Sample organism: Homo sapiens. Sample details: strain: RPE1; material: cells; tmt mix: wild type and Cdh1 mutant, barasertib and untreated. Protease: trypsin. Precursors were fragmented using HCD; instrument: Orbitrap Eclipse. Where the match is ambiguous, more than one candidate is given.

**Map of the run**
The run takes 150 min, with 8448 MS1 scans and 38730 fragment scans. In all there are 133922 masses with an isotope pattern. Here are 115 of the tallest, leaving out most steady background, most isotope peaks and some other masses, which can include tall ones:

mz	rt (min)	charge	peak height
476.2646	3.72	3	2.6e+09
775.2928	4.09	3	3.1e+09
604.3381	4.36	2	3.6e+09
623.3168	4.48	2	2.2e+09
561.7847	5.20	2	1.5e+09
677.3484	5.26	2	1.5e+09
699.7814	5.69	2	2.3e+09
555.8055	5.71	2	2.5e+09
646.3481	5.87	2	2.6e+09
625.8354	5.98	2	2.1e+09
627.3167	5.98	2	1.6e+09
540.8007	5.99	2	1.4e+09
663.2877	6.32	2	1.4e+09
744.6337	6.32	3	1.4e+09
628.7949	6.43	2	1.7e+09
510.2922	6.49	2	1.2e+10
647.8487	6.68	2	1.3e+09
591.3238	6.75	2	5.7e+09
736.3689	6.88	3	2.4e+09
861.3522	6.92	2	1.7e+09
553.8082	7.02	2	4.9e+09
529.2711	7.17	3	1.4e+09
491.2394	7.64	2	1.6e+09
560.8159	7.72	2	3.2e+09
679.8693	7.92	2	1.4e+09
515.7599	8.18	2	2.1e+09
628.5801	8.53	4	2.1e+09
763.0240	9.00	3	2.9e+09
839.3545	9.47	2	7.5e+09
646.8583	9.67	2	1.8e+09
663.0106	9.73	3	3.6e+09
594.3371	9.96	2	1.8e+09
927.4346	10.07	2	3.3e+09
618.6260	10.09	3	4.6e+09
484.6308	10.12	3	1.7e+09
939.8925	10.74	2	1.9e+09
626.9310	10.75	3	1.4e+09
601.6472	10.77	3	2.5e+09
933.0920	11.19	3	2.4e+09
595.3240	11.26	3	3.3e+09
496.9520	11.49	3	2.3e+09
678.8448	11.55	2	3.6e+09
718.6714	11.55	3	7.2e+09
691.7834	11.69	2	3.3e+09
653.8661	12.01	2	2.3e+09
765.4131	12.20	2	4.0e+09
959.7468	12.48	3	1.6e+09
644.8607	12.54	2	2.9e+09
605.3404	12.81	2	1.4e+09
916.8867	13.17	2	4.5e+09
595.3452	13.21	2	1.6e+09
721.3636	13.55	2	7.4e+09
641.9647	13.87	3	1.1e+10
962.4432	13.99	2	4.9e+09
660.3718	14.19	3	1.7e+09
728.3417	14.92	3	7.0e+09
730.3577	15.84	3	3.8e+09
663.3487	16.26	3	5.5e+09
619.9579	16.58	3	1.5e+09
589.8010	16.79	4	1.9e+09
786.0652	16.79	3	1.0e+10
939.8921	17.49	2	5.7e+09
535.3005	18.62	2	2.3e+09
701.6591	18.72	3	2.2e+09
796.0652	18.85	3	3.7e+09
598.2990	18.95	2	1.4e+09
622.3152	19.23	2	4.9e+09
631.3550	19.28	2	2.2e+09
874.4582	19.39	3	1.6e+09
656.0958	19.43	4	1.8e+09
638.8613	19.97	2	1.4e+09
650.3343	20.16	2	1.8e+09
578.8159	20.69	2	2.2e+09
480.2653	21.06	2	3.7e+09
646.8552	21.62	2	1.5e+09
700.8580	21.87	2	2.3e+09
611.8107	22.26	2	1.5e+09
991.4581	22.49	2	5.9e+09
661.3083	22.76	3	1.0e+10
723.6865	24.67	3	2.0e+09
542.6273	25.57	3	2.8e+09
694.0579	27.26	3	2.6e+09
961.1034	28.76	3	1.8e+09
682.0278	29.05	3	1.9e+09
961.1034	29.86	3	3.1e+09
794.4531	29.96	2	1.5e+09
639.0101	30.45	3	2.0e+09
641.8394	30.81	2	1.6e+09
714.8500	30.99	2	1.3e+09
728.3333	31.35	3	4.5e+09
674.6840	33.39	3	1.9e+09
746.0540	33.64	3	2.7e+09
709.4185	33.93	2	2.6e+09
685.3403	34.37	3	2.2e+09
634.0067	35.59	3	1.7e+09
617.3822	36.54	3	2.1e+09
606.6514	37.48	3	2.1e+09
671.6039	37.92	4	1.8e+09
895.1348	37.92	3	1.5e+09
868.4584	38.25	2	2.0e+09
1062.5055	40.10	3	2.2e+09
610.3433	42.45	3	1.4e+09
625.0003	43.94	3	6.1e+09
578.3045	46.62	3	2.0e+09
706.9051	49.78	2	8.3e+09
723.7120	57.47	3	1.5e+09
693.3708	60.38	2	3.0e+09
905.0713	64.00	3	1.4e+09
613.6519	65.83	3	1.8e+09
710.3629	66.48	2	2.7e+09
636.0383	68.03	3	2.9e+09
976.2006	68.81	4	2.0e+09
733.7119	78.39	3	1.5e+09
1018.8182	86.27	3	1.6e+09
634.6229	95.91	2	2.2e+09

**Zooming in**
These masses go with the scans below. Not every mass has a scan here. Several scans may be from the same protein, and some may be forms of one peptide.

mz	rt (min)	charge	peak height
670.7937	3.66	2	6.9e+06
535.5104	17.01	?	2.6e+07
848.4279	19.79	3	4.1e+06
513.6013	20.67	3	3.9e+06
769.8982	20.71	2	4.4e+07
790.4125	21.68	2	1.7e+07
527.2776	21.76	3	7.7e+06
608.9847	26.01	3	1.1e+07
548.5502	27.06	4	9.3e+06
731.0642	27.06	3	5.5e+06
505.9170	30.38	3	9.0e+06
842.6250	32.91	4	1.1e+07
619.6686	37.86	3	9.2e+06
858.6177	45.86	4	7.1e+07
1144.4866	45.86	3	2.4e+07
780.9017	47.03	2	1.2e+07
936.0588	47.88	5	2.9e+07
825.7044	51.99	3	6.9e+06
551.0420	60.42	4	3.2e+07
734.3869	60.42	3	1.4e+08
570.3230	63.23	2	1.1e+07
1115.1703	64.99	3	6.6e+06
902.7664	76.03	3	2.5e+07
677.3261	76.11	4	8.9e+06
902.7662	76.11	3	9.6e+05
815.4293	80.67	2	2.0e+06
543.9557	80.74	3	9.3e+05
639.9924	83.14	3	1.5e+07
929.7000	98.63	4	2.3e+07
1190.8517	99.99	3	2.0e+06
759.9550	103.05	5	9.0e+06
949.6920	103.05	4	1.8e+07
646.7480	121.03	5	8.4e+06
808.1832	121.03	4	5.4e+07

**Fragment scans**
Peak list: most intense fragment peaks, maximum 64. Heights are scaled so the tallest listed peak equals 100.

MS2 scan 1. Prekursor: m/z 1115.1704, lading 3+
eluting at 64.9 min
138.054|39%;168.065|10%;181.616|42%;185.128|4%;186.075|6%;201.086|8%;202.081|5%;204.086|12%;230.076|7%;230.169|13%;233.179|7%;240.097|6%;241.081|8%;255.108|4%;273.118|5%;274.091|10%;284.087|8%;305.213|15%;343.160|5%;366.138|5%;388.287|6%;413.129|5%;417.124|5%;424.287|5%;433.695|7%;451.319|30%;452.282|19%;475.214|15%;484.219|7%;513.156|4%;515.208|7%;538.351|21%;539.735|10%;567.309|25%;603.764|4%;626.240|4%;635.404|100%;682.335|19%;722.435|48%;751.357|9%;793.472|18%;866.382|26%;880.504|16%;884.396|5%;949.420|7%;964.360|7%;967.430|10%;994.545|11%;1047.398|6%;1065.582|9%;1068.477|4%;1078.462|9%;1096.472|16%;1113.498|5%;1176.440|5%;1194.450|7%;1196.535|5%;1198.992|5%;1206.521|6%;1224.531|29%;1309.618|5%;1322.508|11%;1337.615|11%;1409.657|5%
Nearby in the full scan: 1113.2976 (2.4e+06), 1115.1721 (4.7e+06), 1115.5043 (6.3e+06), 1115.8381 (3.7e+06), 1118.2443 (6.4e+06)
Ions assigned: 451.319 y1 +K[TMTpro], 538.351 y2 +S, 635.404 y3 +P, 722.435 y4 +S, 793.472 y5 +A, 880.504 y6 +S, 994.545 y7 +N, 1065.582 y8 +A, 452.282 b1 +[TMTpro]-F, 567.309 b2 +D, 682.335 b3 +D, 964.360 b5 +S[Phospho]D, 1194.450 b7 +TE, 1322.508 b8 +Q, 751.357 b4-H3PO4, 866.382 b5-H3PO4, 967.430 b6-H3PO4, 1047.398 b6-H2O, 1096.472 b7-H3PO4, 1176.440 b7-H2O, 1224.531 b8-H3PO4, 1337.615 b9-H3PO4, 424.287 a1, 185.128 internal IA, 201.086 internal AE, 202.081 internal NS, 230.076 internal DN, 255.108 internal ANS-H2O, 273.118 internal ANS, 343.160 internal DNL, 417.124 internal EGDD, 305.213 intact tag
Leading candidate: [TMTpro]-FDDS[Phospho]DTEQIAEEGDDNLANSASPSK[TMTpro] 0.99
Protein: 1-phosphatidylinositol 3-phosphate 5-kinase (PIKFYVE, Q9Y2I7)

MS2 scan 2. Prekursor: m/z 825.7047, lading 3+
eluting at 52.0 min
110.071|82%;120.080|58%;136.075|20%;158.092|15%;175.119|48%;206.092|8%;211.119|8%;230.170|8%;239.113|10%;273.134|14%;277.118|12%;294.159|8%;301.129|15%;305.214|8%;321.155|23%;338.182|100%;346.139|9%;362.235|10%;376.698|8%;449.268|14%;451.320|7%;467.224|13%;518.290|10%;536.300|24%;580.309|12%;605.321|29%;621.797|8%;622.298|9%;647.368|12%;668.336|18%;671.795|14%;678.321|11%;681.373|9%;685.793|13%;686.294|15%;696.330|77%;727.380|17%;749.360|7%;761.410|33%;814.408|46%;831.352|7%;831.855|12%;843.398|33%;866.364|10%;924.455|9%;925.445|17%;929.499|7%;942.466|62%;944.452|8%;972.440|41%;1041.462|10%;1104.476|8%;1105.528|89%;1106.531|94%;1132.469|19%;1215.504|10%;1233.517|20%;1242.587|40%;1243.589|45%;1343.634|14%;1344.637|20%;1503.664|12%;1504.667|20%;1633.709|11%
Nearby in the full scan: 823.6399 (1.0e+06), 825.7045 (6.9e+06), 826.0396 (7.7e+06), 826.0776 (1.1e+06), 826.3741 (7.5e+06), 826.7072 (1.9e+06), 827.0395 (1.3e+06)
Ions assigned: 175.119 y1 +R, 338.182 y2 +Y, 467.224 y3 +E, 580.309 y4 +L, 727.380 y5 +F, 814.408 y6 +S, 942.466 y7 +Q, 1105.528 y8 +Y, 1242.587 y9 +H, 621.797 y9^2, 1343.634 y10 +T, 1503.664 y11 +C[Carbamidomethyl], 362.235 b1 +[TMTpro]-G, 449.268 b2 +S, 536.300 b3 +S, 696.330 b4 +C[Carbamidomethyl], 843.398 b5 +F, 972.440 b6 +E, 1132.469 b7 +C[Carbamidomethyl], 1233.517 b8 +T, 685.793 b9^2 +H, 831.352 b11^2 +YQ, 158.092 y1-NH3, 321.155 y2-NH3, 924.455 y7-H2O, 925.445 y7-NH3, 518.290 b3-H2O, 678.321 b4-H2O, 1215.504 b8-H2O, 668.336 a4, 1104.476 a7, 211.119 internal TH-CO, 239.113 internal TH, 273.134 internal HY-CO, 277.118 internal FE, 301.129 internal HY, 110.071 Imm-H, 120.080 Imm-F, 136.075 Imm-Y, 305.214 intact tag, 622.298 y9^2 isotope, 686.294 b9^2 isotope, 831.855 b11^2 isotope, 1106.531 y8 isotope, 1243.589 y9 isotope, 1344.637 y10 isotope, 1504.667 y11 isotope
Leading candidate: [TMTpro]-GSSC[Carbamidomethyl]FEC[Carbamidomethyl]THYQSFLEYR 0.99
Protein: Catechol O-methyltransferase (COMT, P21964)

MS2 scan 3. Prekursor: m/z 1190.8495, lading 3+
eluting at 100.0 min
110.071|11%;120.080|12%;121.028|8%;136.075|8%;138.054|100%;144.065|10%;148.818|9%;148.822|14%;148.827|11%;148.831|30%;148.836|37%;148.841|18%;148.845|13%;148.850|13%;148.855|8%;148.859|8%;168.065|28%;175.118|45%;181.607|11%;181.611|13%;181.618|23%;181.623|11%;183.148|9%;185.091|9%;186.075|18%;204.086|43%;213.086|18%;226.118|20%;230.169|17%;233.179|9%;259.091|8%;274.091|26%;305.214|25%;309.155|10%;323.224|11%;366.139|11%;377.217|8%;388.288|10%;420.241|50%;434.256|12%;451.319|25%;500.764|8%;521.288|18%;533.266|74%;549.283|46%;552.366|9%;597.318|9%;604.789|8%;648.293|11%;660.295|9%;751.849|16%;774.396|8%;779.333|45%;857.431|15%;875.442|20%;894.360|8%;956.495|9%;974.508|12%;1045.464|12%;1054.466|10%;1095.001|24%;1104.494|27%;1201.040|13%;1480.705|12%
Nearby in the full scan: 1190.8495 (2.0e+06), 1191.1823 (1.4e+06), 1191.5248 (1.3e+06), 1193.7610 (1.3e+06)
Ions assigned: none
Leading candidate: unidentified

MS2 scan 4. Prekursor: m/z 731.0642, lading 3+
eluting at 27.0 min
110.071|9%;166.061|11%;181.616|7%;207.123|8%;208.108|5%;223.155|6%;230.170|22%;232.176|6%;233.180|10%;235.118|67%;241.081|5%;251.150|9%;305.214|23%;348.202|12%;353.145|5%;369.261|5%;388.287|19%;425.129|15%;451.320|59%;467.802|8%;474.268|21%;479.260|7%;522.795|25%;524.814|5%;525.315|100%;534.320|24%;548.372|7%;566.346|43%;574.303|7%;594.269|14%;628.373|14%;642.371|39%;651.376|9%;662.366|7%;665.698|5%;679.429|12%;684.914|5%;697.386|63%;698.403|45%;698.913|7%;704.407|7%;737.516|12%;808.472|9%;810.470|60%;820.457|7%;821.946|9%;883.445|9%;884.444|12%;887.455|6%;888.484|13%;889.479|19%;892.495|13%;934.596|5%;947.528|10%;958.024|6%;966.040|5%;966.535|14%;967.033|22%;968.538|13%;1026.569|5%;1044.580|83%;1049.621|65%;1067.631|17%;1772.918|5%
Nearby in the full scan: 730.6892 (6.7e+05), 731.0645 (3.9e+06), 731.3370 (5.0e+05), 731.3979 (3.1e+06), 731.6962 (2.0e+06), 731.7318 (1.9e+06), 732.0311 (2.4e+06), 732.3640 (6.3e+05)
Ions assigned: 451.320 y1 +K[TMTpro], 566.346 y2 +D, 697.386 y3 +M, 810.470 y4 +L, 947.528 y5 +H, 474.268 y5^2, 1044.580 y6 +P, 522.795 y6^2, 737.516 b1 +[TMTpro]-K[TMTpro], 369.261 b1^2, 574.303 b4^2 +QS[Phospho]D, 1026.569 y6-H2O, 934.596 b3-H3PO4, 467.802 b3-H3PO4^2, 1049.621 b4-H3PO4, 525.315 b4-H3PO4^2, 642.371 b6-H3PO4^2, 698.913 b7-H3PO4^2, 821.946 b9-H3PO4^2, 698.403 prec-H3PO4^3, 207.123 internal PH-CO, 223.155 internal HL-CO, 235.118 internal PH, 251.150 internal HL, 348.202 internal PHL, 594.269 internal PHLMD, 110.071 Imm-H, 305.214 intact tag
Leading candidate: [TMTpro]-K[TMTpro]QS[Phospho]DPHLMDK[TMTpro] 0.99
Protein: Electroneutral sodium bicarbonate exchanger 1 (SLC4A8, Q2Y0W8)

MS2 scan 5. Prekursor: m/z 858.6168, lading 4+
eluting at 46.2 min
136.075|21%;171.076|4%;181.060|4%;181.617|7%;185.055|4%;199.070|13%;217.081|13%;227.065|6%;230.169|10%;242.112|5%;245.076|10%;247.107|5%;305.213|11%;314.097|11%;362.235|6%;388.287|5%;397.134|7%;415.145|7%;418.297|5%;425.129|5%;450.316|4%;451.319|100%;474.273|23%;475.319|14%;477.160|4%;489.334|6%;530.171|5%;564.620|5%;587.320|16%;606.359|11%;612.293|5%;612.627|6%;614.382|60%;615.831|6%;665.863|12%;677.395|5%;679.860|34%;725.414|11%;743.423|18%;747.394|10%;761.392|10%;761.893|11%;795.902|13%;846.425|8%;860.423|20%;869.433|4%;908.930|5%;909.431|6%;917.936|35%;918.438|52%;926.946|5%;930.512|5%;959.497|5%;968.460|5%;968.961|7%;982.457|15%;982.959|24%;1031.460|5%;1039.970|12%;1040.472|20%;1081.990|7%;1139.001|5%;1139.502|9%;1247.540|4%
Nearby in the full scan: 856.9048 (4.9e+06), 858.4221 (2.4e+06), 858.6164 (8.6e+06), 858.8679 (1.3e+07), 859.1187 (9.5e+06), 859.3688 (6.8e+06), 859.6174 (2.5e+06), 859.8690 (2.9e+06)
Ions assigned: 451.319 y1 +K[TMTpro], 614.382 y2 +Y, 743.423 y3 +E, 959.497 y5 +TD, 362.235 b1 +[TMTpro]-G, 475.319 b2 +L, 606.359 b3 +M, 677.395 b4 +A, 474.273 b7^2 +GGR, 587.320 b9^2 +PE, 615.831 b10^2 +G, 679.860 b11^2 +Q, 761.392 b12^2 +Y, 725.414 y3-H2O, 930.512 b7-NH3, 795.902 b13-H3PO4^2, 860.423 b14-H3PO4^2, 917.936 b15-H3PO4^2, 982.457 b16-H3PO4^2, 1039.970 b17-H3PO4^2, 199.070 internal DT-H2O, 217.081 internal DT, 227.065 internal ED-H2O, 245.076 internal ED, 136.075 Imm-Y, 305.213 intact tag, 761.893 b12^2 isotope, 918.438 b15-H3PO4^2 isotope, 982.959 b16-H3PO4^2 isotope, 1040.472 b17-H3PO4^2 isotope
Leading candidate: [TMTpro]-GLMAGGRPEGQYS[Phospho]EDEDT[Phospho]DTDEYK[TMTpro] 0.90; [TMTpro]-GLMAGGRPEGQYS[Phospho]EDEDTDT[Phospho]DEYK[TMTpro] 0.10
Same sequence; the site is what is uncertain.
Protein: Chaperone Ric-8A (RIC8A, Q9NPQ8)

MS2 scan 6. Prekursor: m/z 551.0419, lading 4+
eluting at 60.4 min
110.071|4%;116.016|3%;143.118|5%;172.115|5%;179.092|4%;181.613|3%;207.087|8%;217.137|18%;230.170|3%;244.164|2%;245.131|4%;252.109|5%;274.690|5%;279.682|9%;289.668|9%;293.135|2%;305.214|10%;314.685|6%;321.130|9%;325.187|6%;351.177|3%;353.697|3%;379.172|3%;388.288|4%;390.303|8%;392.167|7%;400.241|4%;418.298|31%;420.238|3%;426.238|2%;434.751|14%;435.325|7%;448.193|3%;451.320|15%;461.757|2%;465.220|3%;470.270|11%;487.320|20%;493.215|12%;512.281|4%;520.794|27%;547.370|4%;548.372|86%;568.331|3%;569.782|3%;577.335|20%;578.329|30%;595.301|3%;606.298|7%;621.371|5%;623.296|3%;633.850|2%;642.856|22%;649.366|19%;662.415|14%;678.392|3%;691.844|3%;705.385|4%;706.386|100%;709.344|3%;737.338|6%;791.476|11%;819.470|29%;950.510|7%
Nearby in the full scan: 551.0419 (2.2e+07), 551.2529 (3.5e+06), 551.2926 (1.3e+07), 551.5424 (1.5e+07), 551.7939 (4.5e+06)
Ions assigned: 451.320 y1 +K[TMTpro], 548.372 y2 +P, 274.690 y2^2, 662.415 y3 +N, 400.241 y4^2 +H, 569.782 y7^2 +TAS[Phospho], 691.844 y9^2 +MI, 418.298 b1 +[TMTpro]-L, 578.329 b2 +C[Carbamidomethyl], 649.366 b3 +A, 706.386 b4 +G, 819.470 b5 +I, 950.510 b6 +M, 434.751 y5-H3PO4^2, 470.270 y6-H3PO4^2, 520.794 y7-H3PO4^2, 577.335 y8-H3PO4^2, 642.856 y9-H3PO4^2, 390.303 a1, 621.371 a3, 678.392 a4, 791.476 a5, 217.137 internal IM-CO, 245.131 internal IM, 252.109 internal HN, 110.071 Imm-H, 305.214 intact tag
Leading candidate: [TMTpro]-LC[Carbamidomethyl]AGIMITAS[Phospho]HNPK[TMTpro] 0.95
Protein: Phosphopentomutase (PGM2, Q96G03)

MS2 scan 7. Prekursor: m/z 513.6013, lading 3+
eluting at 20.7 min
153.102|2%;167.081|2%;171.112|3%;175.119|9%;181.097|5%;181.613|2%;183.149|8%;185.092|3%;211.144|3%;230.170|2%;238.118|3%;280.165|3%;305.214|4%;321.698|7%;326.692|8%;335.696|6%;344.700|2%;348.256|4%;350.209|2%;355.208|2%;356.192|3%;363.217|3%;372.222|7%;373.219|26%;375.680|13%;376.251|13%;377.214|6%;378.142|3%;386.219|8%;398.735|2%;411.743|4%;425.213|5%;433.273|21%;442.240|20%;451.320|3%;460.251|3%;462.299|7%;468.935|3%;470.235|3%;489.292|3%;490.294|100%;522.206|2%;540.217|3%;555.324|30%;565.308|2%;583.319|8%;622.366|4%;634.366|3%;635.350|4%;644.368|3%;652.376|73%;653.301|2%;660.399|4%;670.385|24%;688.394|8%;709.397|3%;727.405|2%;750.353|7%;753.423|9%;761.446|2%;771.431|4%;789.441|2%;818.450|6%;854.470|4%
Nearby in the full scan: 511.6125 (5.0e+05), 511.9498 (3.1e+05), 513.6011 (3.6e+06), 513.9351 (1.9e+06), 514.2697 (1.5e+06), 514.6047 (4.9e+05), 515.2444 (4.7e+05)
Ions assigned: 175.119 y1 +R, 373.219 y3 +PT, 540.217 y4 +S[Phospho], 653.301 y5 +L, 750.353 y6 +P, 375.680 y6^2, 376.251 b1 +[TMTpro]-A, 433.273 b2 +G, 490.294 b3 +G, 688.394 b5 +PT, 789.441 b6 +T, 355.208 y3-H2O, 356.192 y3-NH3, 442.240 y4-H3PO4, 522.206 y4-H2O, 555.324 y5-H3PO4, 652.376 y6-H3PO4, 326.692 y6-H3PO4^2, 753.423 y7-H3PO4, 377.214 y7-H3PO4^2, 854.470 y8-H3PO4, 670.385 b5-H2O, 771.431 b6-H2O, 348.256 a1, 462.299 a3, 660.399 a5, 761.446 a6, 183.149 internal PL-CO, 211.144 internal PL, 378.142 internal PLS[Phospho], 305.214 intact tag
Leading candidate: [TMTpro]-AGGPTTPLS[Phospho]PTR 0.99
Protein: Lamin-B1 (LMNB1, P20700)

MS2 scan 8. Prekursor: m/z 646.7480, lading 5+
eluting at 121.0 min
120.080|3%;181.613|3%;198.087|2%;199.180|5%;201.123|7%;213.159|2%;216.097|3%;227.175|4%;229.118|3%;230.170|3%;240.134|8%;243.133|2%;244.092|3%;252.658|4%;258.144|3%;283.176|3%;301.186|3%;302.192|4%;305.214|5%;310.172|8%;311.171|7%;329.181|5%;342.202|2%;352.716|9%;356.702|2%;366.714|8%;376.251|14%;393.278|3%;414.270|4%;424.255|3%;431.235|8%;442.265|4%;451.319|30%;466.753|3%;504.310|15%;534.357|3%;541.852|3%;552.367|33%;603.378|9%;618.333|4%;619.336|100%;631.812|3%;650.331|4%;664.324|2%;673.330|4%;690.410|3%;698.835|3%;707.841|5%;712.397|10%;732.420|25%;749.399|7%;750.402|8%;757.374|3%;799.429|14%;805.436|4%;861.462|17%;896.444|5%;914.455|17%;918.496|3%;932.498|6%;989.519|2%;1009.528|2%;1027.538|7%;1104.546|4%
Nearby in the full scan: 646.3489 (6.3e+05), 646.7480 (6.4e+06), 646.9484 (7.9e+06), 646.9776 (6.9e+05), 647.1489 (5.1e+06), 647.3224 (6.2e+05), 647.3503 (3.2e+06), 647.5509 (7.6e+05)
Ions assigned: 451.319 y1 +K[TMTpro], 552.367 y2 +T, 712.397 y3 +C[Carbamidomethyl], 356.702 y3^2, 799.429 y4 +S, 914.455 y5 +D, 1027.538 y6 +L, 376.251 b1 +[TMTpro]-A, 504.310 b2 +Q, 619.336 b3 +D, 732.420 b4 +I, 861.462 b5 +E, 932.498 b6 +A, 989.519 b7 +G, 1104.546 b8 +D, 534.357 y2-H2O, 896.444 y5-H2O, 1009.528 y6-H2O, 198.087 internal AGS-H2O, 199.180 internal II-CO, 201.123 internal SL, 213.159 internal VI, 216.097 internal AGS, 227.175 internal II, 229.118 internal DI, 240.134 internal GSL-H2O, 243.133 internal IE, 244.092 internal QD, 258.144 internal GSL, 329.181 internal IAGS, 342.202 internal LLD, 305.214 intact tag
Leading candidate: [TMTpro]-AQDIEAGDGTTSVVIIAGSLLDSC[Carbamidomethyl]TK[TMTpro] 0.99
Protein: T-complex protein 1 subunit delta (CCT4, P50991)

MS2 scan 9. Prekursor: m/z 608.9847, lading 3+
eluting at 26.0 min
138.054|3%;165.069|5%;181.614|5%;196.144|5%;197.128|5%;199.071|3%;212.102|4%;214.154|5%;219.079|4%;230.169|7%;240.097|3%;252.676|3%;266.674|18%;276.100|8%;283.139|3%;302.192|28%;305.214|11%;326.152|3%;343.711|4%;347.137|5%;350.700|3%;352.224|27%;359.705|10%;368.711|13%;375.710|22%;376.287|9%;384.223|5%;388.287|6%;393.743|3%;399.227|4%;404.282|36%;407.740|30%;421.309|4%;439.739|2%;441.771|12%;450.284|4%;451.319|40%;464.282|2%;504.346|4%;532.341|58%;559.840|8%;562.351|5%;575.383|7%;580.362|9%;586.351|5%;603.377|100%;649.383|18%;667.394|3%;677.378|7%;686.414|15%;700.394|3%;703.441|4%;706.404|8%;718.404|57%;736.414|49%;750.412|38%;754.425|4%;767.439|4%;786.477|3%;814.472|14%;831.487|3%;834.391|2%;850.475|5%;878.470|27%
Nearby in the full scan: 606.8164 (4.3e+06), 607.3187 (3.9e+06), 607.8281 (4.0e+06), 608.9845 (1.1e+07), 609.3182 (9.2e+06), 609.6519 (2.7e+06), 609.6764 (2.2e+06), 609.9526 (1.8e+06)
Ions assigned: 451.319 y1 +K[TMTpro], 580.362 y2 +E, 667.394 y3 +S, 834.391 y4 +S[Phospho], 404.282 b1 +[TMTpro]-V, 532.341 b2 +Q, 603.377 b3 +A, 750.412 b4 +M[Oxidation], 878.470 b5 +Q, 562.351 y2-H2O, 649.383 y3-H2O, 736.414 y4-H3PO4, 368.711 y4-H3PO4^2, 586.351 b3-NH3, 686.414 b4-CH4SO, 814.472 b5-CH4SO, 376.287 a1, 504.346 a2, 575.383 a3, 850.475 a5, 219.079 internal AM[Oxidation], 276.100 internal M[Oxidation]Q, 347.137 internal QAM[Oxidation], 305.214 intact tag
Leading candidate: [TMTpro]-VQAM[Oxidation]QIS[Phospho]SEK[TMTpro] 0.55; [TMTpro]-VQAM[Oxidation]QISS[Phospho]EK[TMTpro] 0.45
Same sequence; the site is what is uncertain.
Protein: Protein CDV3 homolog (CDV3, Q9UKY7)

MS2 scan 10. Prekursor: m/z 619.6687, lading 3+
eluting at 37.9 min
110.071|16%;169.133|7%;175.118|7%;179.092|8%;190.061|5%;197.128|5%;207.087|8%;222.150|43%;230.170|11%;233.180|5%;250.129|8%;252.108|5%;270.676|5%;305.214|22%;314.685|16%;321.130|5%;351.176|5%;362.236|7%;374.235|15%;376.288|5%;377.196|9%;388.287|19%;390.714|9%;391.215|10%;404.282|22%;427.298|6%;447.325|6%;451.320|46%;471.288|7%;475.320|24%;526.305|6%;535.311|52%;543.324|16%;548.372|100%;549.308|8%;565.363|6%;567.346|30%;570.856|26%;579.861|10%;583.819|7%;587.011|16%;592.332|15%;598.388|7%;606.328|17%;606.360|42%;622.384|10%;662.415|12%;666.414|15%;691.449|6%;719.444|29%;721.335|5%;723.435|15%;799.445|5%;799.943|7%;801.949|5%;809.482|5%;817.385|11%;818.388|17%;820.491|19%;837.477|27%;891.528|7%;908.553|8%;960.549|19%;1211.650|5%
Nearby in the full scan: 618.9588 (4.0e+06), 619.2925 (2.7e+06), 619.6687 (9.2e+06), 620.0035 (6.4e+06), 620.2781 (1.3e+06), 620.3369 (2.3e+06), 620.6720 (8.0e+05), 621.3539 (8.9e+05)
Against scan 6, the neutral mass is about 344.15 Da lighter. The peaks in common include that scan's y1, y2 and y3. Moved by the same mass: scan 6's b4 to 362.236 (b1 here), b5 to 475.320 (b2 here), b6 to 606.360 (b3 here).
Ions assigned: 451.320 y1 +K[TMTpro], 548.372 y2 +P, 662.415 y3 +N, 362.236 b1 +[TMTpro]-G, 475.320 b2 +I, 606.360 b3 +M, 719.444 b4 +I, 820.491 b5 +T, 891.528 b6 +A, 960.549 b7-H3PO4, 549.308 b8-H3PO4^2, 1211.650 b9-H3PO4, 606.328 b9-H3PO4^2, 447.325 a2, 691.449 a4, 587.011 prec-H3PO4^3, 110.071 Imm-H, 305.214 intact tag
Leading candidate: [TMTpro]-GIMITAS[Phospho]HNPK[TMTpro] 0.99
Protein: Phosphopentomutase (PGM2, Q96G03)

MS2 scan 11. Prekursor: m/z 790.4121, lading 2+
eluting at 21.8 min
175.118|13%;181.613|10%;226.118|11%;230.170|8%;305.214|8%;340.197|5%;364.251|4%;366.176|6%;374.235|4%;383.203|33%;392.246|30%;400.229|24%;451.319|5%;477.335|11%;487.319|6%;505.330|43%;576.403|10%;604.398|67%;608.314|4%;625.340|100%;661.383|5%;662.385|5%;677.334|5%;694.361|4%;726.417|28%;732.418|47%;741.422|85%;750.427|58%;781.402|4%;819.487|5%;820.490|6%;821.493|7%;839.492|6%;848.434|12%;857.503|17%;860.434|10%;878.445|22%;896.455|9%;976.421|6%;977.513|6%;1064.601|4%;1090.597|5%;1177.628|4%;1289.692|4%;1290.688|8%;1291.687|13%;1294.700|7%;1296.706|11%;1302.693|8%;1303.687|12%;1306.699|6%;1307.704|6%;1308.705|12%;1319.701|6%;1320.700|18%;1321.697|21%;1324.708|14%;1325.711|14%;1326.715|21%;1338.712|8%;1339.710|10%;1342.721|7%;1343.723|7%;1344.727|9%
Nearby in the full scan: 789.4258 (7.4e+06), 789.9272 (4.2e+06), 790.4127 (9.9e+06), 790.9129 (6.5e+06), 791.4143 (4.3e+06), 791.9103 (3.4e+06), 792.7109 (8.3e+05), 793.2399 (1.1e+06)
Ions assigned: 175.118 y1 +R, 400.229 y3 +PQ, 625.340 y5 +PQ, 976.421 y8 +PSS[Phospho], 392.246 b1 +[TMTpro]-S, 505.330 b2 +I, 604.398 b3 +V, 383.203 y3-NH3, 608.314 y5-NH3, 694.361 y6-H3PO4, 878.445 y8-H3PO4, 977.513 y9-H3PO4, 1090.597 y10-H3PO4, 487.319 b2-H2O, 857.503 b6-H3PO4, 364.251 a1, 477.335 a2, 576.403 a3, 741.422 prec-H3PO4^2, 781.402 prec-H2O^2, 226.118 internal PQ, 305.214 intact tag
Leading candidate: [TMTpro]-SIVPSS[Phospho]PQPQR 0.95
Protein: Stromal interaction molecule 2 (STIM2, Q9P246)

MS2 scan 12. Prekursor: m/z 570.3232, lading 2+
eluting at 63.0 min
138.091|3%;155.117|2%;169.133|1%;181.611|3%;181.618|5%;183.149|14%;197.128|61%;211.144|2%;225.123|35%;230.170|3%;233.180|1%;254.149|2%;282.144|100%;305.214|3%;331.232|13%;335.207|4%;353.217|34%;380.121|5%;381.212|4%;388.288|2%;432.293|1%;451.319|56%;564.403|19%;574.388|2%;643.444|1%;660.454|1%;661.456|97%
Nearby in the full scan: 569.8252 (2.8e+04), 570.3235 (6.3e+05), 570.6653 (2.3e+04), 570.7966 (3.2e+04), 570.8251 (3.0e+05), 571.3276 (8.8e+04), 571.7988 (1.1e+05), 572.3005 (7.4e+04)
Ions assigned: 451.319 y1 +K[TMTpro], 564.403 y2 +I, 661.456 y3 +P, 380.121 b3 +[Acetyl]-S[Phospho]IG, 643.444 y3-H2O, 225.123 b2-H3PO4, 282.144 b3-H3PO4, 381.212 b4-H3PO4, 169.133 internal VP-CO, 183.149 internal PI-CO, 197.128 internal VP, 211.144 internal PI, 254.149 internal GVP, 305.214 intact tag
Leading candidate: [Acetyl]-S[Phospho]IGVPIK[TMTpro] 0.99
Protein: Small nuclear ribonucleoprotein Sm D3 (SNRPD3, P62318)

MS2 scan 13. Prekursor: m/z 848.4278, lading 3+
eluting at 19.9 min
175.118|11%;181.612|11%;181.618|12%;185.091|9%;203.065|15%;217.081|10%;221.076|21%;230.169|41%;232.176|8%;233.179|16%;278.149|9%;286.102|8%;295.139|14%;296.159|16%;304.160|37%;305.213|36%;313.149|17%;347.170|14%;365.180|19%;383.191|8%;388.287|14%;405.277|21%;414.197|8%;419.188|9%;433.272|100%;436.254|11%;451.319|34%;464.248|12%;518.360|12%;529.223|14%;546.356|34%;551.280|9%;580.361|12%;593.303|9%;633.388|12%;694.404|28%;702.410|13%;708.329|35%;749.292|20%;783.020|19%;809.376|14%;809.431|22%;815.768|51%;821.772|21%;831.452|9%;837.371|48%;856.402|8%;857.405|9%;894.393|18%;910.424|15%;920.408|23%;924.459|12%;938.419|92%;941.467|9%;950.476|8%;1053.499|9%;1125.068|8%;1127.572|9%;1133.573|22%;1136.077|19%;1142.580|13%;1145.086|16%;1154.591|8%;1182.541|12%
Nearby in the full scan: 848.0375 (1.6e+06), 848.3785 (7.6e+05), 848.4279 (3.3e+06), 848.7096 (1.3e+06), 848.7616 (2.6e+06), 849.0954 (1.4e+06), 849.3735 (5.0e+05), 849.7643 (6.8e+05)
Ions assigned: 451.319 y1 +K[TMTpro], 580.361 y2 +E, 694.404 y3 +N, 809.431 y4 +D, 924.459 y5 +D, 1053.499 y6 +E, 1182.541 y7 +E, 433.272 b1 +[TMTpro]-Q, 546.356 b2 +I, 633.388 b3 +S, 950.476 y11-H3PO4^2, 702.410 b4-H3PO4, 831.452 b5-H3PO4, 405.277 a1, 518.360 a2, 815.768 prec-H3PO4^3, 305.213 intact tag
Leading candidate: [TMTpro]-QISS[Phospho]EK[TMTpro]EEDDNEK[TMTpro] 0.95
Protein: Protein CDV3 homolog (CDV3, Q9UKY7)

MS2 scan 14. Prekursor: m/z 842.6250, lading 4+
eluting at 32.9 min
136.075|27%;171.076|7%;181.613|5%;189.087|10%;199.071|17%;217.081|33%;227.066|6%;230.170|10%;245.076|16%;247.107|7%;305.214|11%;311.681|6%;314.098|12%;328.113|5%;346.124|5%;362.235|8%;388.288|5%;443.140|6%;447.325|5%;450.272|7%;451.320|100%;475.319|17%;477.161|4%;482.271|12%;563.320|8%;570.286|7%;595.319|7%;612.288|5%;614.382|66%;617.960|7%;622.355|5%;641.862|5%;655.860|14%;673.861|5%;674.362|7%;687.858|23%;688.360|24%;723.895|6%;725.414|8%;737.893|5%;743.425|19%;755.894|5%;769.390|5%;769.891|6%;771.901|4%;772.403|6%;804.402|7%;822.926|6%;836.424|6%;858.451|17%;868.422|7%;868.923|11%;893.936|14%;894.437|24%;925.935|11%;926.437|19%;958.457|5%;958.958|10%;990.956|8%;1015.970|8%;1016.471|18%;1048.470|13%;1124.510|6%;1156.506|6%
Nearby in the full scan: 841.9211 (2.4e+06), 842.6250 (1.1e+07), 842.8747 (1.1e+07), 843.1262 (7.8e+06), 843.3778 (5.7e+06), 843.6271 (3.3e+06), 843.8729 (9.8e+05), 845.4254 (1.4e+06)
Relative to scan 5, this peptide measures about 63.97 Da lighter. The peaks in common include scan 5's b1, b2, y1, y2 and y3.
Ions assigned: 451.320 y1 +K[TMTpro], 614.382 y2 +Y, 743.425 y3 +E, 858.451 y4 +D, 362.235 b1 +[TMTpro]-G, 475.319 b2 +L, 622.355 b3 +M[Oxidation], 482.271 b7^2, 595.319 b9^2 +PE, 687.858 b11^2 +GQ, 769.390 b12^2 +Y, 725.414 y3-H2O, 868.422 b14-H3PO4^2, 925.935 b15-H3PO4^2, 447.325 a2, 189.087 internal DT-CO, 199.071 internal DT-H2O, 217.081 internal DT, 227.066 internal ED-H2O, 245.076 internal ED, 328.113 internal EDT-H2O, 346.124 internal EDT, 136.075 Imm-Y, 305.214 intact tag, 688.360 b11^2 isotope, 769.891 b12^2 isotope, 868.923 b14-H3PO4^2 isotope, 926.437 b15-H3PO4^2 isotope
Leading candidate: [TMTpro]-GLM[Oxidation]AGGRPEGQYS[Phospho]EDEDTDTDEYK[TMTpro] 0.95
Protein: Chaperone Ric-8A (RIC8A, Q9NPQ8)

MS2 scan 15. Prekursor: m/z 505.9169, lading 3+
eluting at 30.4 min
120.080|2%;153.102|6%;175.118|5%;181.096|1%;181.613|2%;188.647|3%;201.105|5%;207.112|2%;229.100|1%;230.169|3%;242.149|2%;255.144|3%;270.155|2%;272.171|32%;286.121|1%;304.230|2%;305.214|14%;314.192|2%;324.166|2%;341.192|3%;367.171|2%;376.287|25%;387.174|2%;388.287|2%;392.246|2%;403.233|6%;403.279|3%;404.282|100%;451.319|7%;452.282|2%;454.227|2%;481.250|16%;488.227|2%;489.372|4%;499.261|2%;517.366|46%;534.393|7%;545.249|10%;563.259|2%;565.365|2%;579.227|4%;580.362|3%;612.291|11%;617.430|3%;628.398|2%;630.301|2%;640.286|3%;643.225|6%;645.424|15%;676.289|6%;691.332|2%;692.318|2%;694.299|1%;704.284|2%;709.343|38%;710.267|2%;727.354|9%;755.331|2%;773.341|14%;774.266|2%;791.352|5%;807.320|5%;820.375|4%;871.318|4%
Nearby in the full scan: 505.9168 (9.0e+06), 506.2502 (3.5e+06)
Ions assigned: 175.118 y1 +R, 272.171 y2 +P, 643.225 y5 +GM[Oxidation]S[Phospho], 774.266 y6 +M, 871.318 y7 +P, 404.282 b1 +[TMTpro]-V, 517.366 b2 +I, 645.424 b3 +Q, 255.144 y2-NH3, 341.192 y3-H3PO4, 488.227 y4-H3PO4, 545.249 y5-H3PO4, 579.227 y5-CH4SO, 676.289 y6-H3PO4, 710.267 y6-CH4SO, 773.341 y7-H3PO4, 807.320 y7-CH4SO, 387.174 y7-H3PO4^2, 628.398 b3-NH3, 376.287 a1, 489.372 a2, 617.430 a3, 201.105 internal PM-CO, 229.100 internal PM, 242.149 internal IQ, 286.121 internal PMG, 305.214 intact tag
Leading candidate: [TMTpro]-VIQPMGM[Oxidation]S[Phospho]PR 0.99
Protein: Chaperone Ric-8A (RIC8A, Q9NPQ8)

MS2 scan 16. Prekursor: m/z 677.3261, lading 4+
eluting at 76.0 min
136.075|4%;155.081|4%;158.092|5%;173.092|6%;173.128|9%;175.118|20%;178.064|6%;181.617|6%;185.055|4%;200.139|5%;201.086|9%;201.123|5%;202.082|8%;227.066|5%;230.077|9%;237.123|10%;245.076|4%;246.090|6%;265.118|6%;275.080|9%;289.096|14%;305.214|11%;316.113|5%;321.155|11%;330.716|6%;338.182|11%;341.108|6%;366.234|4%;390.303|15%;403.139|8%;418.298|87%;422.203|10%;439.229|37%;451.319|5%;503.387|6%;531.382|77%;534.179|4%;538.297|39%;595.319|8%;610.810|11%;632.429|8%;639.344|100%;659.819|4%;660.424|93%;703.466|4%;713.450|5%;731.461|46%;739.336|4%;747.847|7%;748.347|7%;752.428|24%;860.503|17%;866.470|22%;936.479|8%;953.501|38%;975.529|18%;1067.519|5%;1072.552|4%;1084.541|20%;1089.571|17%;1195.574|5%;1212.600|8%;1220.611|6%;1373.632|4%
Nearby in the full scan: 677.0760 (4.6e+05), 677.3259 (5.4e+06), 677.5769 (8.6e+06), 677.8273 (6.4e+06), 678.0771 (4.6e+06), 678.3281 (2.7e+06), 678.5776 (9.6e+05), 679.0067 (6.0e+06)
Ions assigned: 175.118 y1 +R, 338.182 y2 +Y, 439.229 y3 +T, 538.297 y4 +V, 639.344 y5 +T, 752.428 y6 +I, 866.470 y7 +N, 953.501 y8 +S, 1084.541 y9 +M, 1212.600 y10 +Q, 418.298 b1 +[TMTpro]-L, 531.382 b2 +I, 660.424 b3 +E, 731.461 b4 +A, 860.503 b5 +E, 975.529 b6 +D, 1089.571 b7 +N, 1220.611 b8 +M, 158.092 y1-NH3, 321.155 y2-NH3, 422.203 y3-NH3, 936.479 y8-NH3, 1067.519 y9-NH3, 1195.574 y10-NH3, 713.450 b4-H2O, 1072.552 b7-NH3, 390.303 a1, 503.387 a2, 632.429 a3, 703.466 a4, 173.092 internal EA-CO, 173.128 internal TV-CO, 201.086 internal EA, 201.123 internal TV, 202.082 internal SN, 227.066 internal ED-H2O, 230.077 internal DN, 237.123 internal TY-CO, 245.076 internal ED, 246.090 internal NM, 265.118 internal TY, 275.080 internal NC[Carbamidomethyl], 289.096 internal C[Carbamidomethyl]Q, 316.113 internal AED, 403.139 internal NC[Carbamidomethyl]Q, 534.179 internal MNC[Carbamidomethyl]Q, 136.075 Imm-Y, 305.214 intact tag
Leading candidate: [TMTpro]-LIEAEDNMNC[Carbamidomethyl]QMSNITVTYR 0.99
Protein: Small nuclear ribonucleoprotein Sm D3 (SNRPD3, P62318)

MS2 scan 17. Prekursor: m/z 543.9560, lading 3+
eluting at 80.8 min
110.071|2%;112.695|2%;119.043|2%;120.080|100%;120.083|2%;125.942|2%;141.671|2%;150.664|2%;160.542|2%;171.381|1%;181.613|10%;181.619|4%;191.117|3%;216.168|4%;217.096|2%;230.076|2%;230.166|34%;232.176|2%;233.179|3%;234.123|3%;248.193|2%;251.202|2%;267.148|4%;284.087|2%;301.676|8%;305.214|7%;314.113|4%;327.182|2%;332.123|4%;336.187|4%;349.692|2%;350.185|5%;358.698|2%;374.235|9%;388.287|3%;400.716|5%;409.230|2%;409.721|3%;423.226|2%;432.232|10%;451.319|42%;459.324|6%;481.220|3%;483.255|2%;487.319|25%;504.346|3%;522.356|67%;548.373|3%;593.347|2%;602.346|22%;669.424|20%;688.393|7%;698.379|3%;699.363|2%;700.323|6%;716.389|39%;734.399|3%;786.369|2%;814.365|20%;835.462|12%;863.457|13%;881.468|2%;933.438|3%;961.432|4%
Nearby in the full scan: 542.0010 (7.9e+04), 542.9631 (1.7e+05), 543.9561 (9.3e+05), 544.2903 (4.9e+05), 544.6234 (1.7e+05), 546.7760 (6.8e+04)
Ions assigned: 451.319 y1 +K[TMTpro], 522.356 y2 +A, 669.424 y3 +F, 700.323 b3 +[TMTpro]-S[Phospho]LD, 814.365 b4 +N, 961.432 b5 +F, 504.346 y2-H2O, 487.319 b2-H3PO4, 602.346 b3-H3PO4, 716.389 b4-H3PO4, 863.457 b5-H3PO4, 786.369 a4, 933.438 a5, 230.076 internal DN, 120.080 Imm-F, 305.214 intact tag
Leading candidate: [TMTpro]-S[Phospho]LDNFFAK[TMTpro] 0.99
Protein: Protein CDV3 homolog (CDV3, Q9UKY7)

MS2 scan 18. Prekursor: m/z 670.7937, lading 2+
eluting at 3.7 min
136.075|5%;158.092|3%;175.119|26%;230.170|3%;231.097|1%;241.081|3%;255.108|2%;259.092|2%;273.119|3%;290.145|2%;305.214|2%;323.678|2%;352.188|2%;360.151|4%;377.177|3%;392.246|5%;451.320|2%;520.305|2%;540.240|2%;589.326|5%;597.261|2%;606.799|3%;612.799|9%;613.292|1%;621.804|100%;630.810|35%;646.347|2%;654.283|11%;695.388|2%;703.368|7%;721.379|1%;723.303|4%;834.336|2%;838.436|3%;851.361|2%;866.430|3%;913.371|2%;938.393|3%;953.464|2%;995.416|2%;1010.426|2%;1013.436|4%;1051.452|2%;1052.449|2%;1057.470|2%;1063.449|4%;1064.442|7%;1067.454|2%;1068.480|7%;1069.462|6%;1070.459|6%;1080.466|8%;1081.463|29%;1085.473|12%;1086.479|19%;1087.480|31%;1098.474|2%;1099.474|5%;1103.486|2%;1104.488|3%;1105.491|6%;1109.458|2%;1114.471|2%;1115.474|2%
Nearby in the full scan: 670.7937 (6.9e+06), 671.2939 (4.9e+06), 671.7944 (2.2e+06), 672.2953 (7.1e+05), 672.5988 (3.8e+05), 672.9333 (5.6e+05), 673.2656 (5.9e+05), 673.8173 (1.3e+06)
Ions assigned: 175.119 y1 +R, 290.145 y2 +D, 377.177 y3 +S, 540.240 y4 +Y, 597.261 y5 +G, 654.283 y6 +G, 392.246 b1 +[TMTpro]-S, 520.305 b2 +Q, 158.092 y1-NH3, 273.119 y2-NH3, 360.151 y3-NH3, 723.303 y7-H3PO4, 851.361 y8-H3PO4, 589.326 b3-H3PO4, 646.347 b4-H3PO4, 703.368 b5-H3PO4, 866.430 b6-H3PO4, 953.464 b7-H3PO4, 1068.480 b8-H3PO4, 621.804 prec-H3PO4^2, 136.075 Imm-Y, 305.214 intact tag
Leading candidate: [TMTpro]-SQS[Phospho]GGYSDR 0.99
Protein: Cold-inducible RNA-binding protein (CIRBP, Q14011)

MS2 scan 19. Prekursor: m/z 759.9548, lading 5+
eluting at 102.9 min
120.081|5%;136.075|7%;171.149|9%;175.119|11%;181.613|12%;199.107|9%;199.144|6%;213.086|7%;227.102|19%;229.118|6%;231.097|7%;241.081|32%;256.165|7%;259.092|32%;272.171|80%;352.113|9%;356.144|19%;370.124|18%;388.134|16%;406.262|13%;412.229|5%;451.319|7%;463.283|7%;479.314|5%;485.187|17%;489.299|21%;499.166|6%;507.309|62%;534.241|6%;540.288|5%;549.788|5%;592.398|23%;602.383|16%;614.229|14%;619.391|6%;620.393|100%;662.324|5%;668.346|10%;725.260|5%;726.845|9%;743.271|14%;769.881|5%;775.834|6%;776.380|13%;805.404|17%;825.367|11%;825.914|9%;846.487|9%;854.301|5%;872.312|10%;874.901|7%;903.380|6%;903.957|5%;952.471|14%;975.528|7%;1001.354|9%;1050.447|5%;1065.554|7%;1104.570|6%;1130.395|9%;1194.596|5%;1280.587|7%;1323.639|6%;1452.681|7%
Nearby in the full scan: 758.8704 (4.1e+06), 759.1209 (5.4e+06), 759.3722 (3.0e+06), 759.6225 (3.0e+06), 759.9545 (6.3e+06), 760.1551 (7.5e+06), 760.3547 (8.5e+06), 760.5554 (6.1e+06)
Ions assigned: 175.119 y1 +R, 272.171 y2 +P, 903.380 y7, 1050.447 y8 +F, 775.834 y12^2, 825.367 y13^2 +V, 874.901 y14^2 +V, 406.262 b1 +[TMTpro]-T, 507.309 b2 +T, 620.393 b3 +I, 846.487 b5 +PE, 975.528 b6 +E, 1104.570 b7 +E, 412.229 y4-H3PO4, 540.288 y5-H3PO4, 668.346 y6-H3PO4, 805.404 y7-H3PO4, 952.471 y8-H3PO4, 1065.554 y9-H3PO4, 1194.596 y10-H3PO4, 1323.639 y11-H3PO4, 662.324 y11-H3PO4^2, 1452.681 y12-H3PO4, 726.845 y12-H3PO4^2, 776.380 y13-H3PO4^2, 825.914 y14-H3PO4^2, 903.957 y16-H3PO4^2, 489.299 b2-H2O, 602.383 b3-H2O, 479.314 a2, 592.398 a3, 171.149 internal VV-CO, 199.107 internal PE-CO, 199.144 internal VV, 227.102 internal PE, 229.118 internal VE, 231.097 internal EE-CO, 241.081 internal EE-H2O, 256.165 internal GVV, 259.092 internal EE, 356.144 internal PEE, 370.124 internal EEE-H2O, 388.134 internal EEE, 485.187 internal PEEE, 614.229 internal PEEEE, 743.271 internal PEEEEE, 120.081 Imm-F
Leading candidate: [TMTpro]-TTIPEEEEEEEEAAGVVVEEELFHQQGT[Phospho]PR 0.99
Protein: Lamin-B1 (LMNB1, P20700)

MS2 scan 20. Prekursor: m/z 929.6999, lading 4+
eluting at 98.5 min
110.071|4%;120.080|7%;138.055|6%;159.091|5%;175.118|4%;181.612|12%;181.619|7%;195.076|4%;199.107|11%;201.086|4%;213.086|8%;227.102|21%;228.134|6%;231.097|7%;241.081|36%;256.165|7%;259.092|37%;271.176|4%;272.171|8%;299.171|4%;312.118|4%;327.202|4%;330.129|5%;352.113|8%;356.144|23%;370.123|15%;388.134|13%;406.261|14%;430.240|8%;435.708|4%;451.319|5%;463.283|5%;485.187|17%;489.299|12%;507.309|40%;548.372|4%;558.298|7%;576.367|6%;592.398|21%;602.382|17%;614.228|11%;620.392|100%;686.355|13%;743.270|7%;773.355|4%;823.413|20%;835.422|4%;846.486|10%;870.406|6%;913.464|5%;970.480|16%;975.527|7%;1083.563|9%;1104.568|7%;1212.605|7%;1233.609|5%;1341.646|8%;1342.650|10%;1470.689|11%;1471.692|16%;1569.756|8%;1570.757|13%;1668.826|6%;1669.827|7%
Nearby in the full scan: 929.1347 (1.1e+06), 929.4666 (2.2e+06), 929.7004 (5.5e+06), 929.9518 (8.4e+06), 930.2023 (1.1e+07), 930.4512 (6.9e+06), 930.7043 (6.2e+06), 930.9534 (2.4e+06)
Relative to scan 19, this peptide measures about 79.97 Da lighter. The peaks in common include scan 19's b1, b2, b3, b5, b6, b7, y1 and y2. Shifted by that mass: scan 19's y7 to 823.413, y8 to 970.480.
Ions assigned: 175.118 y1 +R, 272.171 y2 +P, 430.240 y4 +GT, 558.298 y5 +Q, 686.355 y6 +Q, 823.413 y7 +H, 970.480 y8 +F, 1083.563 y9 +L, 1212.605 y10 +E, 1341.646 y11 +E, 1470.689 y12 +E, 1569.756 y13 +V, 1668.826 y14 +V, 406.261 b1 +[TMTpro]-T, 507.309 b2 +T, 620.392 b3 +I, 846.486 b5 +PE, 975.527 b6 +E, 1104.568 b7 +E, 1233.609 b8 +E, 489.299 b2-H2O, 602.382 b3-H2O, 592.398 a3, 199.107 internal TP, 201.086 internal EA, 227.102 internal PE, 228.134 internal AGV, 231.097 internal EE-CO, 241.081 internal EE-H2O, 256.165 internal GVV, 259.092 internal EE, 299.171 internal AAGV, 312.118 internal EEA-H2O, 327.202 internal AGVV, 330.129 internal EEA, 356.144 internal PEE, 370.123 internal EEE-H2O, 388.134 internal EEE, 485.187 internal PEEE, 614.228 internal PEEEE, 743.270 internal PEEEEE, 110.071 Imm-H, 120.080 Imm-F, 1342.650 y11 isotope, 1471.692 y12 isotope, 1570.757 y13 isotope, 1669.827 y14 isotope
Leading candidate: [TMTpro]-TTIPEEEEEEEEAAGVVVEEELFHQQGTPR 0.99
Protein: Lamin-B1 (LMNB1, P20700)

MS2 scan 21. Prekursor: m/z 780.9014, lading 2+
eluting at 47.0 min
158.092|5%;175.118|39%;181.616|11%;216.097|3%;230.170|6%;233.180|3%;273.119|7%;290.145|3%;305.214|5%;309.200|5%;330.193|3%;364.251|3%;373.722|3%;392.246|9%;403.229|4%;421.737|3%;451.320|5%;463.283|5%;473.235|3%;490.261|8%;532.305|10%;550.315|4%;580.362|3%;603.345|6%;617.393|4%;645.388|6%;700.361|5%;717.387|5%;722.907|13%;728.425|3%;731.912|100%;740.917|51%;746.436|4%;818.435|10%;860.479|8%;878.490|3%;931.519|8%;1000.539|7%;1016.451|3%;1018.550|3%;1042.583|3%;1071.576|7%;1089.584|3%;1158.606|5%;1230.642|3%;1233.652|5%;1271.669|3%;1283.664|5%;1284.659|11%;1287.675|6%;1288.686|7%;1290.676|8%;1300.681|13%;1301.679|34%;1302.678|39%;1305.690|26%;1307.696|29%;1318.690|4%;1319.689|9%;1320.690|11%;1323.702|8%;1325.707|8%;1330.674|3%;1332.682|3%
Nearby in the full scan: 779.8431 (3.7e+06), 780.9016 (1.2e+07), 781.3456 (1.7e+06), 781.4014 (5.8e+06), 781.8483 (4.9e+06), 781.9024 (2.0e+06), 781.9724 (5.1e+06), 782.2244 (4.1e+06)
Ions assigned: 175.118 y1 +R, 290.145 y2 +D, 403.229 y3 +L, 490.261 y4 +S, 603.345 y5 +L, 717.387 y6 +N, 818.435 y7 +T, 931.519 y8 +I, 392.246 b1 +[TMTpro]-S, 463.283 b2 +A, 158.092 y1-NH3, 273.119 y2-NH3, 473.235 y4-NH3, 700.361 y6-NH3, 1000.539 y9-H3PO4, 1071.576 y10-H3PO4, 532.305 b3-H3PO4, 645.388 b4-H3PO4, 746.436 b5-H3PO4, 860.479 b6-H3PO4, 364.251 a1, 731.912 prec-H3PO4^2, 216.097 internal TN, 305.214 intact tag
Leading candidate: [TMTpro]-SAS[Phospho]ITNLSLDR 0.98
Protein: 1-phosphatidylinositol 3-phosphate 5-kinase (PIKFYVE, Q9Y2I7)

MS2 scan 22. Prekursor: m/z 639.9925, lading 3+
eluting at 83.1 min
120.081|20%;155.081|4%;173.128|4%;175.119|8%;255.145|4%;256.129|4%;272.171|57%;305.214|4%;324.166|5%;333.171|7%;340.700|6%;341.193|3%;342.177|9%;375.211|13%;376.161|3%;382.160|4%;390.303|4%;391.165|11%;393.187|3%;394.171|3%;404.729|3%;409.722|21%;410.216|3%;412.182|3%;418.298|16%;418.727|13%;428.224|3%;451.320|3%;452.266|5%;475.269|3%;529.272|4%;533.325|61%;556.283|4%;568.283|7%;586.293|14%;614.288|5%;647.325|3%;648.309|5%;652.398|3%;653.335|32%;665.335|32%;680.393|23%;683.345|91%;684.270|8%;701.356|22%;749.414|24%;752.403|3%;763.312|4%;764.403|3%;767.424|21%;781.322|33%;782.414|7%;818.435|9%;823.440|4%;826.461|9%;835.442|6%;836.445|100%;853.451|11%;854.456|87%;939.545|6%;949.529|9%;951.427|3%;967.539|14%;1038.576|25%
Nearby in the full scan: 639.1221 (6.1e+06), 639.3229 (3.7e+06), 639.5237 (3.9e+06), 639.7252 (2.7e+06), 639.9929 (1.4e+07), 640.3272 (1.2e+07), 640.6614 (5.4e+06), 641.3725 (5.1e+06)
Ions assigned: 175.119 y1 +R, 272.171 y2 +P, 684.270 y6, 781.322 y7 +P, 391.165 y7^2, 951.427 y9 +AV, 418.298 b1 +[TMTpro]-I, 533.325 b2 +D, 680.393 b3 +F, 767.424 b4 +S, 854.456 b5 +S, 967.539 b6 +I, 1038.576 b7 +A, 255.145 y2-NH3, 341.193 y3-H3PO4, 428.224 y4-H3PO4, 529.272 y5-H3PO4, 586.293 y6-H3PO4, 683.345 y7-H3PO4, 763.312 y7-H2O, 342.177 y7-H3PO4^2, 382.160 y7-H2O^2, 782.414 y8-H3PO4, 853.451 y9-H3PO4, 749.414 b4-H2O, 836.445 b5-H2O, 949.529 b6-H2O, 390.303 a1, 652.398 a3, 826.461 a5, 939.545 a6, 155.081 internal PG, 256.129 internal PGT, 120.081 Imm-F, 305.214 intact tag
Leading candidate: [TMTpro]-IDFSSIAVPGTSS[Phospho]PR 0.95
Protein: Protein DDI1 homolog 2 (DDI2, Q5TDH0)

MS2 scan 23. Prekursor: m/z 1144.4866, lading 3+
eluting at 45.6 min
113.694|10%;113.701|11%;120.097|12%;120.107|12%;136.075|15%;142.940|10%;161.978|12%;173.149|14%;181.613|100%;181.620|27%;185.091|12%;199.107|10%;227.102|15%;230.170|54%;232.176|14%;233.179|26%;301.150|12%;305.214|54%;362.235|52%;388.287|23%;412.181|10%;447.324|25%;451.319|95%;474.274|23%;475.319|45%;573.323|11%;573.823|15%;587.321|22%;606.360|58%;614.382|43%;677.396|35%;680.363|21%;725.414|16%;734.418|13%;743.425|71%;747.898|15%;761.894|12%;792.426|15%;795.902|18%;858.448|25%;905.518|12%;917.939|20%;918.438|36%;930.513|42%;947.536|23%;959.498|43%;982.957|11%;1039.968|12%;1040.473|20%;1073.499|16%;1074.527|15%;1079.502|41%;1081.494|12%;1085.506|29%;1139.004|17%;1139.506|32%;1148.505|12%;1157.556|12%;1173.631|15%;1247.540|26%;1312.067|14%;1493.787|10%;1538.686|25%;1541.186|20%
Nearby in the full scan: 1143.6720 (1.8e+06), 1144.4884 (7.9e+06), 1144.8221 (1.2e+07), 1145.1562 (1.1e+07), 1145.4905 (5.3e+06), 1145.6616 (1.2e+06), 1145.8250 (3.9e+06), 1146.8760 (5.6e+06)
The same neutral mass as scan 5, in a different charge state. Recurring here: that scan's b3, b4, b7^2, b9^2, y1, y2, y3 and y5.
Ions assigned: 451.319 y1 +K[TMTpro], 614.382 y2 +Y, 743.425 y3 +E, 858.448 y4 +D, 959.498 y5 +T, 1074.527 y6 +D, 362.235 b1 +[TMTpro]-G, 475.319 b2 +L, 606.360 b3 +M, 677.396 b4 +A, 734.418 b5 +G, 947.536 b7 +GR, 474.274 b7^2, 1173.631 b9 +PE, 587.321 b9^2, 725.414 y3-H2O, 1157.556 y7-H3PO4, 930.513 b7-NH3, 795.902 b13-H3PO4^2, 917.939 b15-H3PO4^2, 1039.968 b17-H3PO4^2, 447.324 a2, 199.107 internal PE-CO, 227.102 internal PE, 412.181 internal PEGQ, 136.075 Imm-Y, 305.214 intact tag, 918.438 b15-H3PO4^2 isotope, 1040.473 b17-H3PO4^2 isotope
Leading candidate: [TMTpro]-GLMAGGRPEGQYS[Phospho]EDEDT[Phospho]DTDEYK[TMTpro] 0.99
Protein: Chaperone Ric-8A (RIC8A, Q9NPQ8)

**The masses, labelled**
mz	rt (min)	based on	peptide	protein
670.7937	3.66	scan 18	[TMTpro]-SQS[Phospho]GGYSDR	CIRBP
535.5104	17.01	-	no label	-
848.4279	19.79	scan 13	[TMTpro]-QISS[Phospho]EK[TMTpro]EEDDNEK[TMTpro]	CDV3
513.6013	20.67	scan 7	[TMTpro]-AGGPTTPLS[Phospho]PTR	LMNB1
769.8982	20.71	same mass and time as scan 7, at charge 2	[TMTpro]-AGGPTTPLS[Phospho]PTR	LMNB1
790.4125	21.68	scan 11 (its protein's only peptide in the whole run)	[TMTpro]-SIVPSS[Phospho]PQPQR	STIM2 (rests on one peptide)
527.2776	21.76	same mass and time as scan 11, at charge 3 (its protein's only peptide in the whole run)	[TMTpro]-SIVPSS[Phospho]PQPQR	STIM2 (rests on one peptide)
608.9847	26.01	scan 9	[TMTpro]-VQAM[Oxidation]QIS[Phospho]SEK[TMTpro] (site uncertain)	CDV3
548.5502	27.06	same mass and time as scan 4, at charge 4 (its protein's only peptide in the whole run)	[TMTpro]-K[TMTpro]QS[Phospho]DPHLMDK[TMTpro]	SLC4A8 (rests on one peptide)
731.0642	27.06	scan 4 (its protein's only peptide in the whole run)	[TMTpro]-K[TMTpro]QS[Phospho]DPHLMDK[TMTpro]	SLC4A8 (rests on one peptide)
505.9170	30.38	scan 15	[TMTpro]-VIQPMGM[Oxidation]S[Phospho]PR	RIC8A
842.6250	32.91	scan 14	[TMTpro]-GLM[Oxidation]AGGRPEGQYS[Phospho]EDEDTDTDEYK[TMTpro]	RIC8A
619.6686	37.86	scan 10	[TMTpro]-GIMITAS[Phospho]HNPK[TMTpro]	PGM2
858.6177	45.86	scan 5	[TMTpro]-GLMAGGRPEGQYS[Phospho]EDEDT[Phospho]DTDEYK[TMTpro] (site uncertain)	RIC8A
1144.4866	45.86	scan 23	[TMTpro]-GLMAGGRPEGQYS[Phospho]EDEDT[Phospho]DTDEYK[TMTpro]	RIC8A
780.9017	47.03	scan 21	[TMTpro]-SAS[Phospho]ITNLSLDR	PIKFYVE
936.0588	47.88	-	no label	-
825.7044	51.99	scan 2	[TMTpro]-GSSC[Carbamidomethyl]FEC[Carbamidomethyl]THYQSFLEYR	COMT
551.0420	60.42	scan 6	[TMTpro]-LC[Carbamidomethyl]AGIMITAS[Phospho]HNPK[TMTpro]	PGM2
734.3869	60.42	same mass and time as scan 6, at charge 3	[TMTpro]-LC[Carbamidomethyl]AGIMITAS[Phospho]HNPK[TMTpro]	PGM2
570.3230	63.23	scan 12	[Acetyl]-S[Phospho]IGVPIK[TMTpro]	SNRPD3
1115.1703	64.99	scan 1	[TMTpro]-FDDS[Phospho]DTEQIAEEGDDNLANSASPSK[TMTpro]	PIKFYVE
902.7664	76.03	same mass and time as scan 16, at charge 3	[TMTpro]-LIEAEDNMNC[Carbamidomethyl]QMSNITVTYR	SNRPD3
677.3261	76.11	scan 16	[TMTpro]-LIEAEDNMNC[Carbamidomethyl]QMSNITVTYR	SNRPD3
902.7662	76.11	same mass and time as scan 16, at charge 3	[TMTpro]-LIEAEDNMNC[Carbamidomethyl]QMSNITVTYR	SNRPD3
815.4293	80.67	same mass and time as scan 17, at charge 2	[TMTpro]-S[Phospho]LDNFFAK[TMTpro]	CDV3
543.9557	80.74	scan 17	[TMTpro]-S[Phospho]LDNFFAK[TMTpro]	CDV3
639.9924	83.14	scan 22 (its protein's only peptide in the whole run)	[TMTpro]-IDFSSIAVPGTSS[Phospho]PR	DDI2 (rests on one peptide)
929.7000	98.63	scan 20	[TMTpro]-TTIPEEEEEEEEAAGVVVEEELFHQQGTPR	LMNB1
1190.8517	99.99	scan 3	no label	-
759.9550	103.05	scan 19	[TMTpro]-TTIPEEEEEEEEAAGVVVEEELFHQQGT[Phospho]PR	LMNB1
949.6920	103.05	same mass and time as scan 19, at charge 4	[TMTpro]-TTIPEEEEEEEEAAGVVVEEELFHQQGT[Phospho]PR	LMNB1
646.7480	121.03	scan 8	[TMTpro]-AQDIEAGDGTTSVVIIAGSLLDSC[Carbamidomethyl]TK[TMTpro]	CCT4
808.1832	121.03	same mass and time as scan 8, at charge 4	[TMTpro]-AQDIEAGDGTTSVVIIAGSLLDSC[Carbamidomethyl]TK[TMTpro]	CCT4

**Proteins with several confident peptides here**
- Scans 1 and 21: 2 peptides of 1-phosphatidylinositol 3-phosphate 5-kinase (PIKFYVE, Q9Y2I7). These scans cover residues 305-315 and 472-496 of its 2098 residues.
- Scans 5, 14, 15 and 23: 2 peptides of Chaperone Ric-8A (RIC8A, Q9NPQ8). These scans cover residues 424-447 and 495-504 of its 531 residues.
- Scans 6 and 10: 2 peptides of Phosphopentomutase (PGM2, Q96G03). These scans cover residues 156-169 of its 612 residues.
- Scans 7, 19 and 20: 2 peptides of Lamin-B1 (LMNB1, P20700). These scans cover residues 15-26 and 548-577 of its 586 residues.
- Scans 9, 13 and 17: 3 peptides of Protein CDV3 homolog (CDV3, Q9UKY7). These scans cover residues 8-15 and 100-116 of its 258 residues.
- Scans 12 and 16: 2 peptides of Small nuclear ribonucleoprotein Sm D3 (SNRPD3, P62318). These scans cover residues 2-8 and 32-51 of its 126 residues.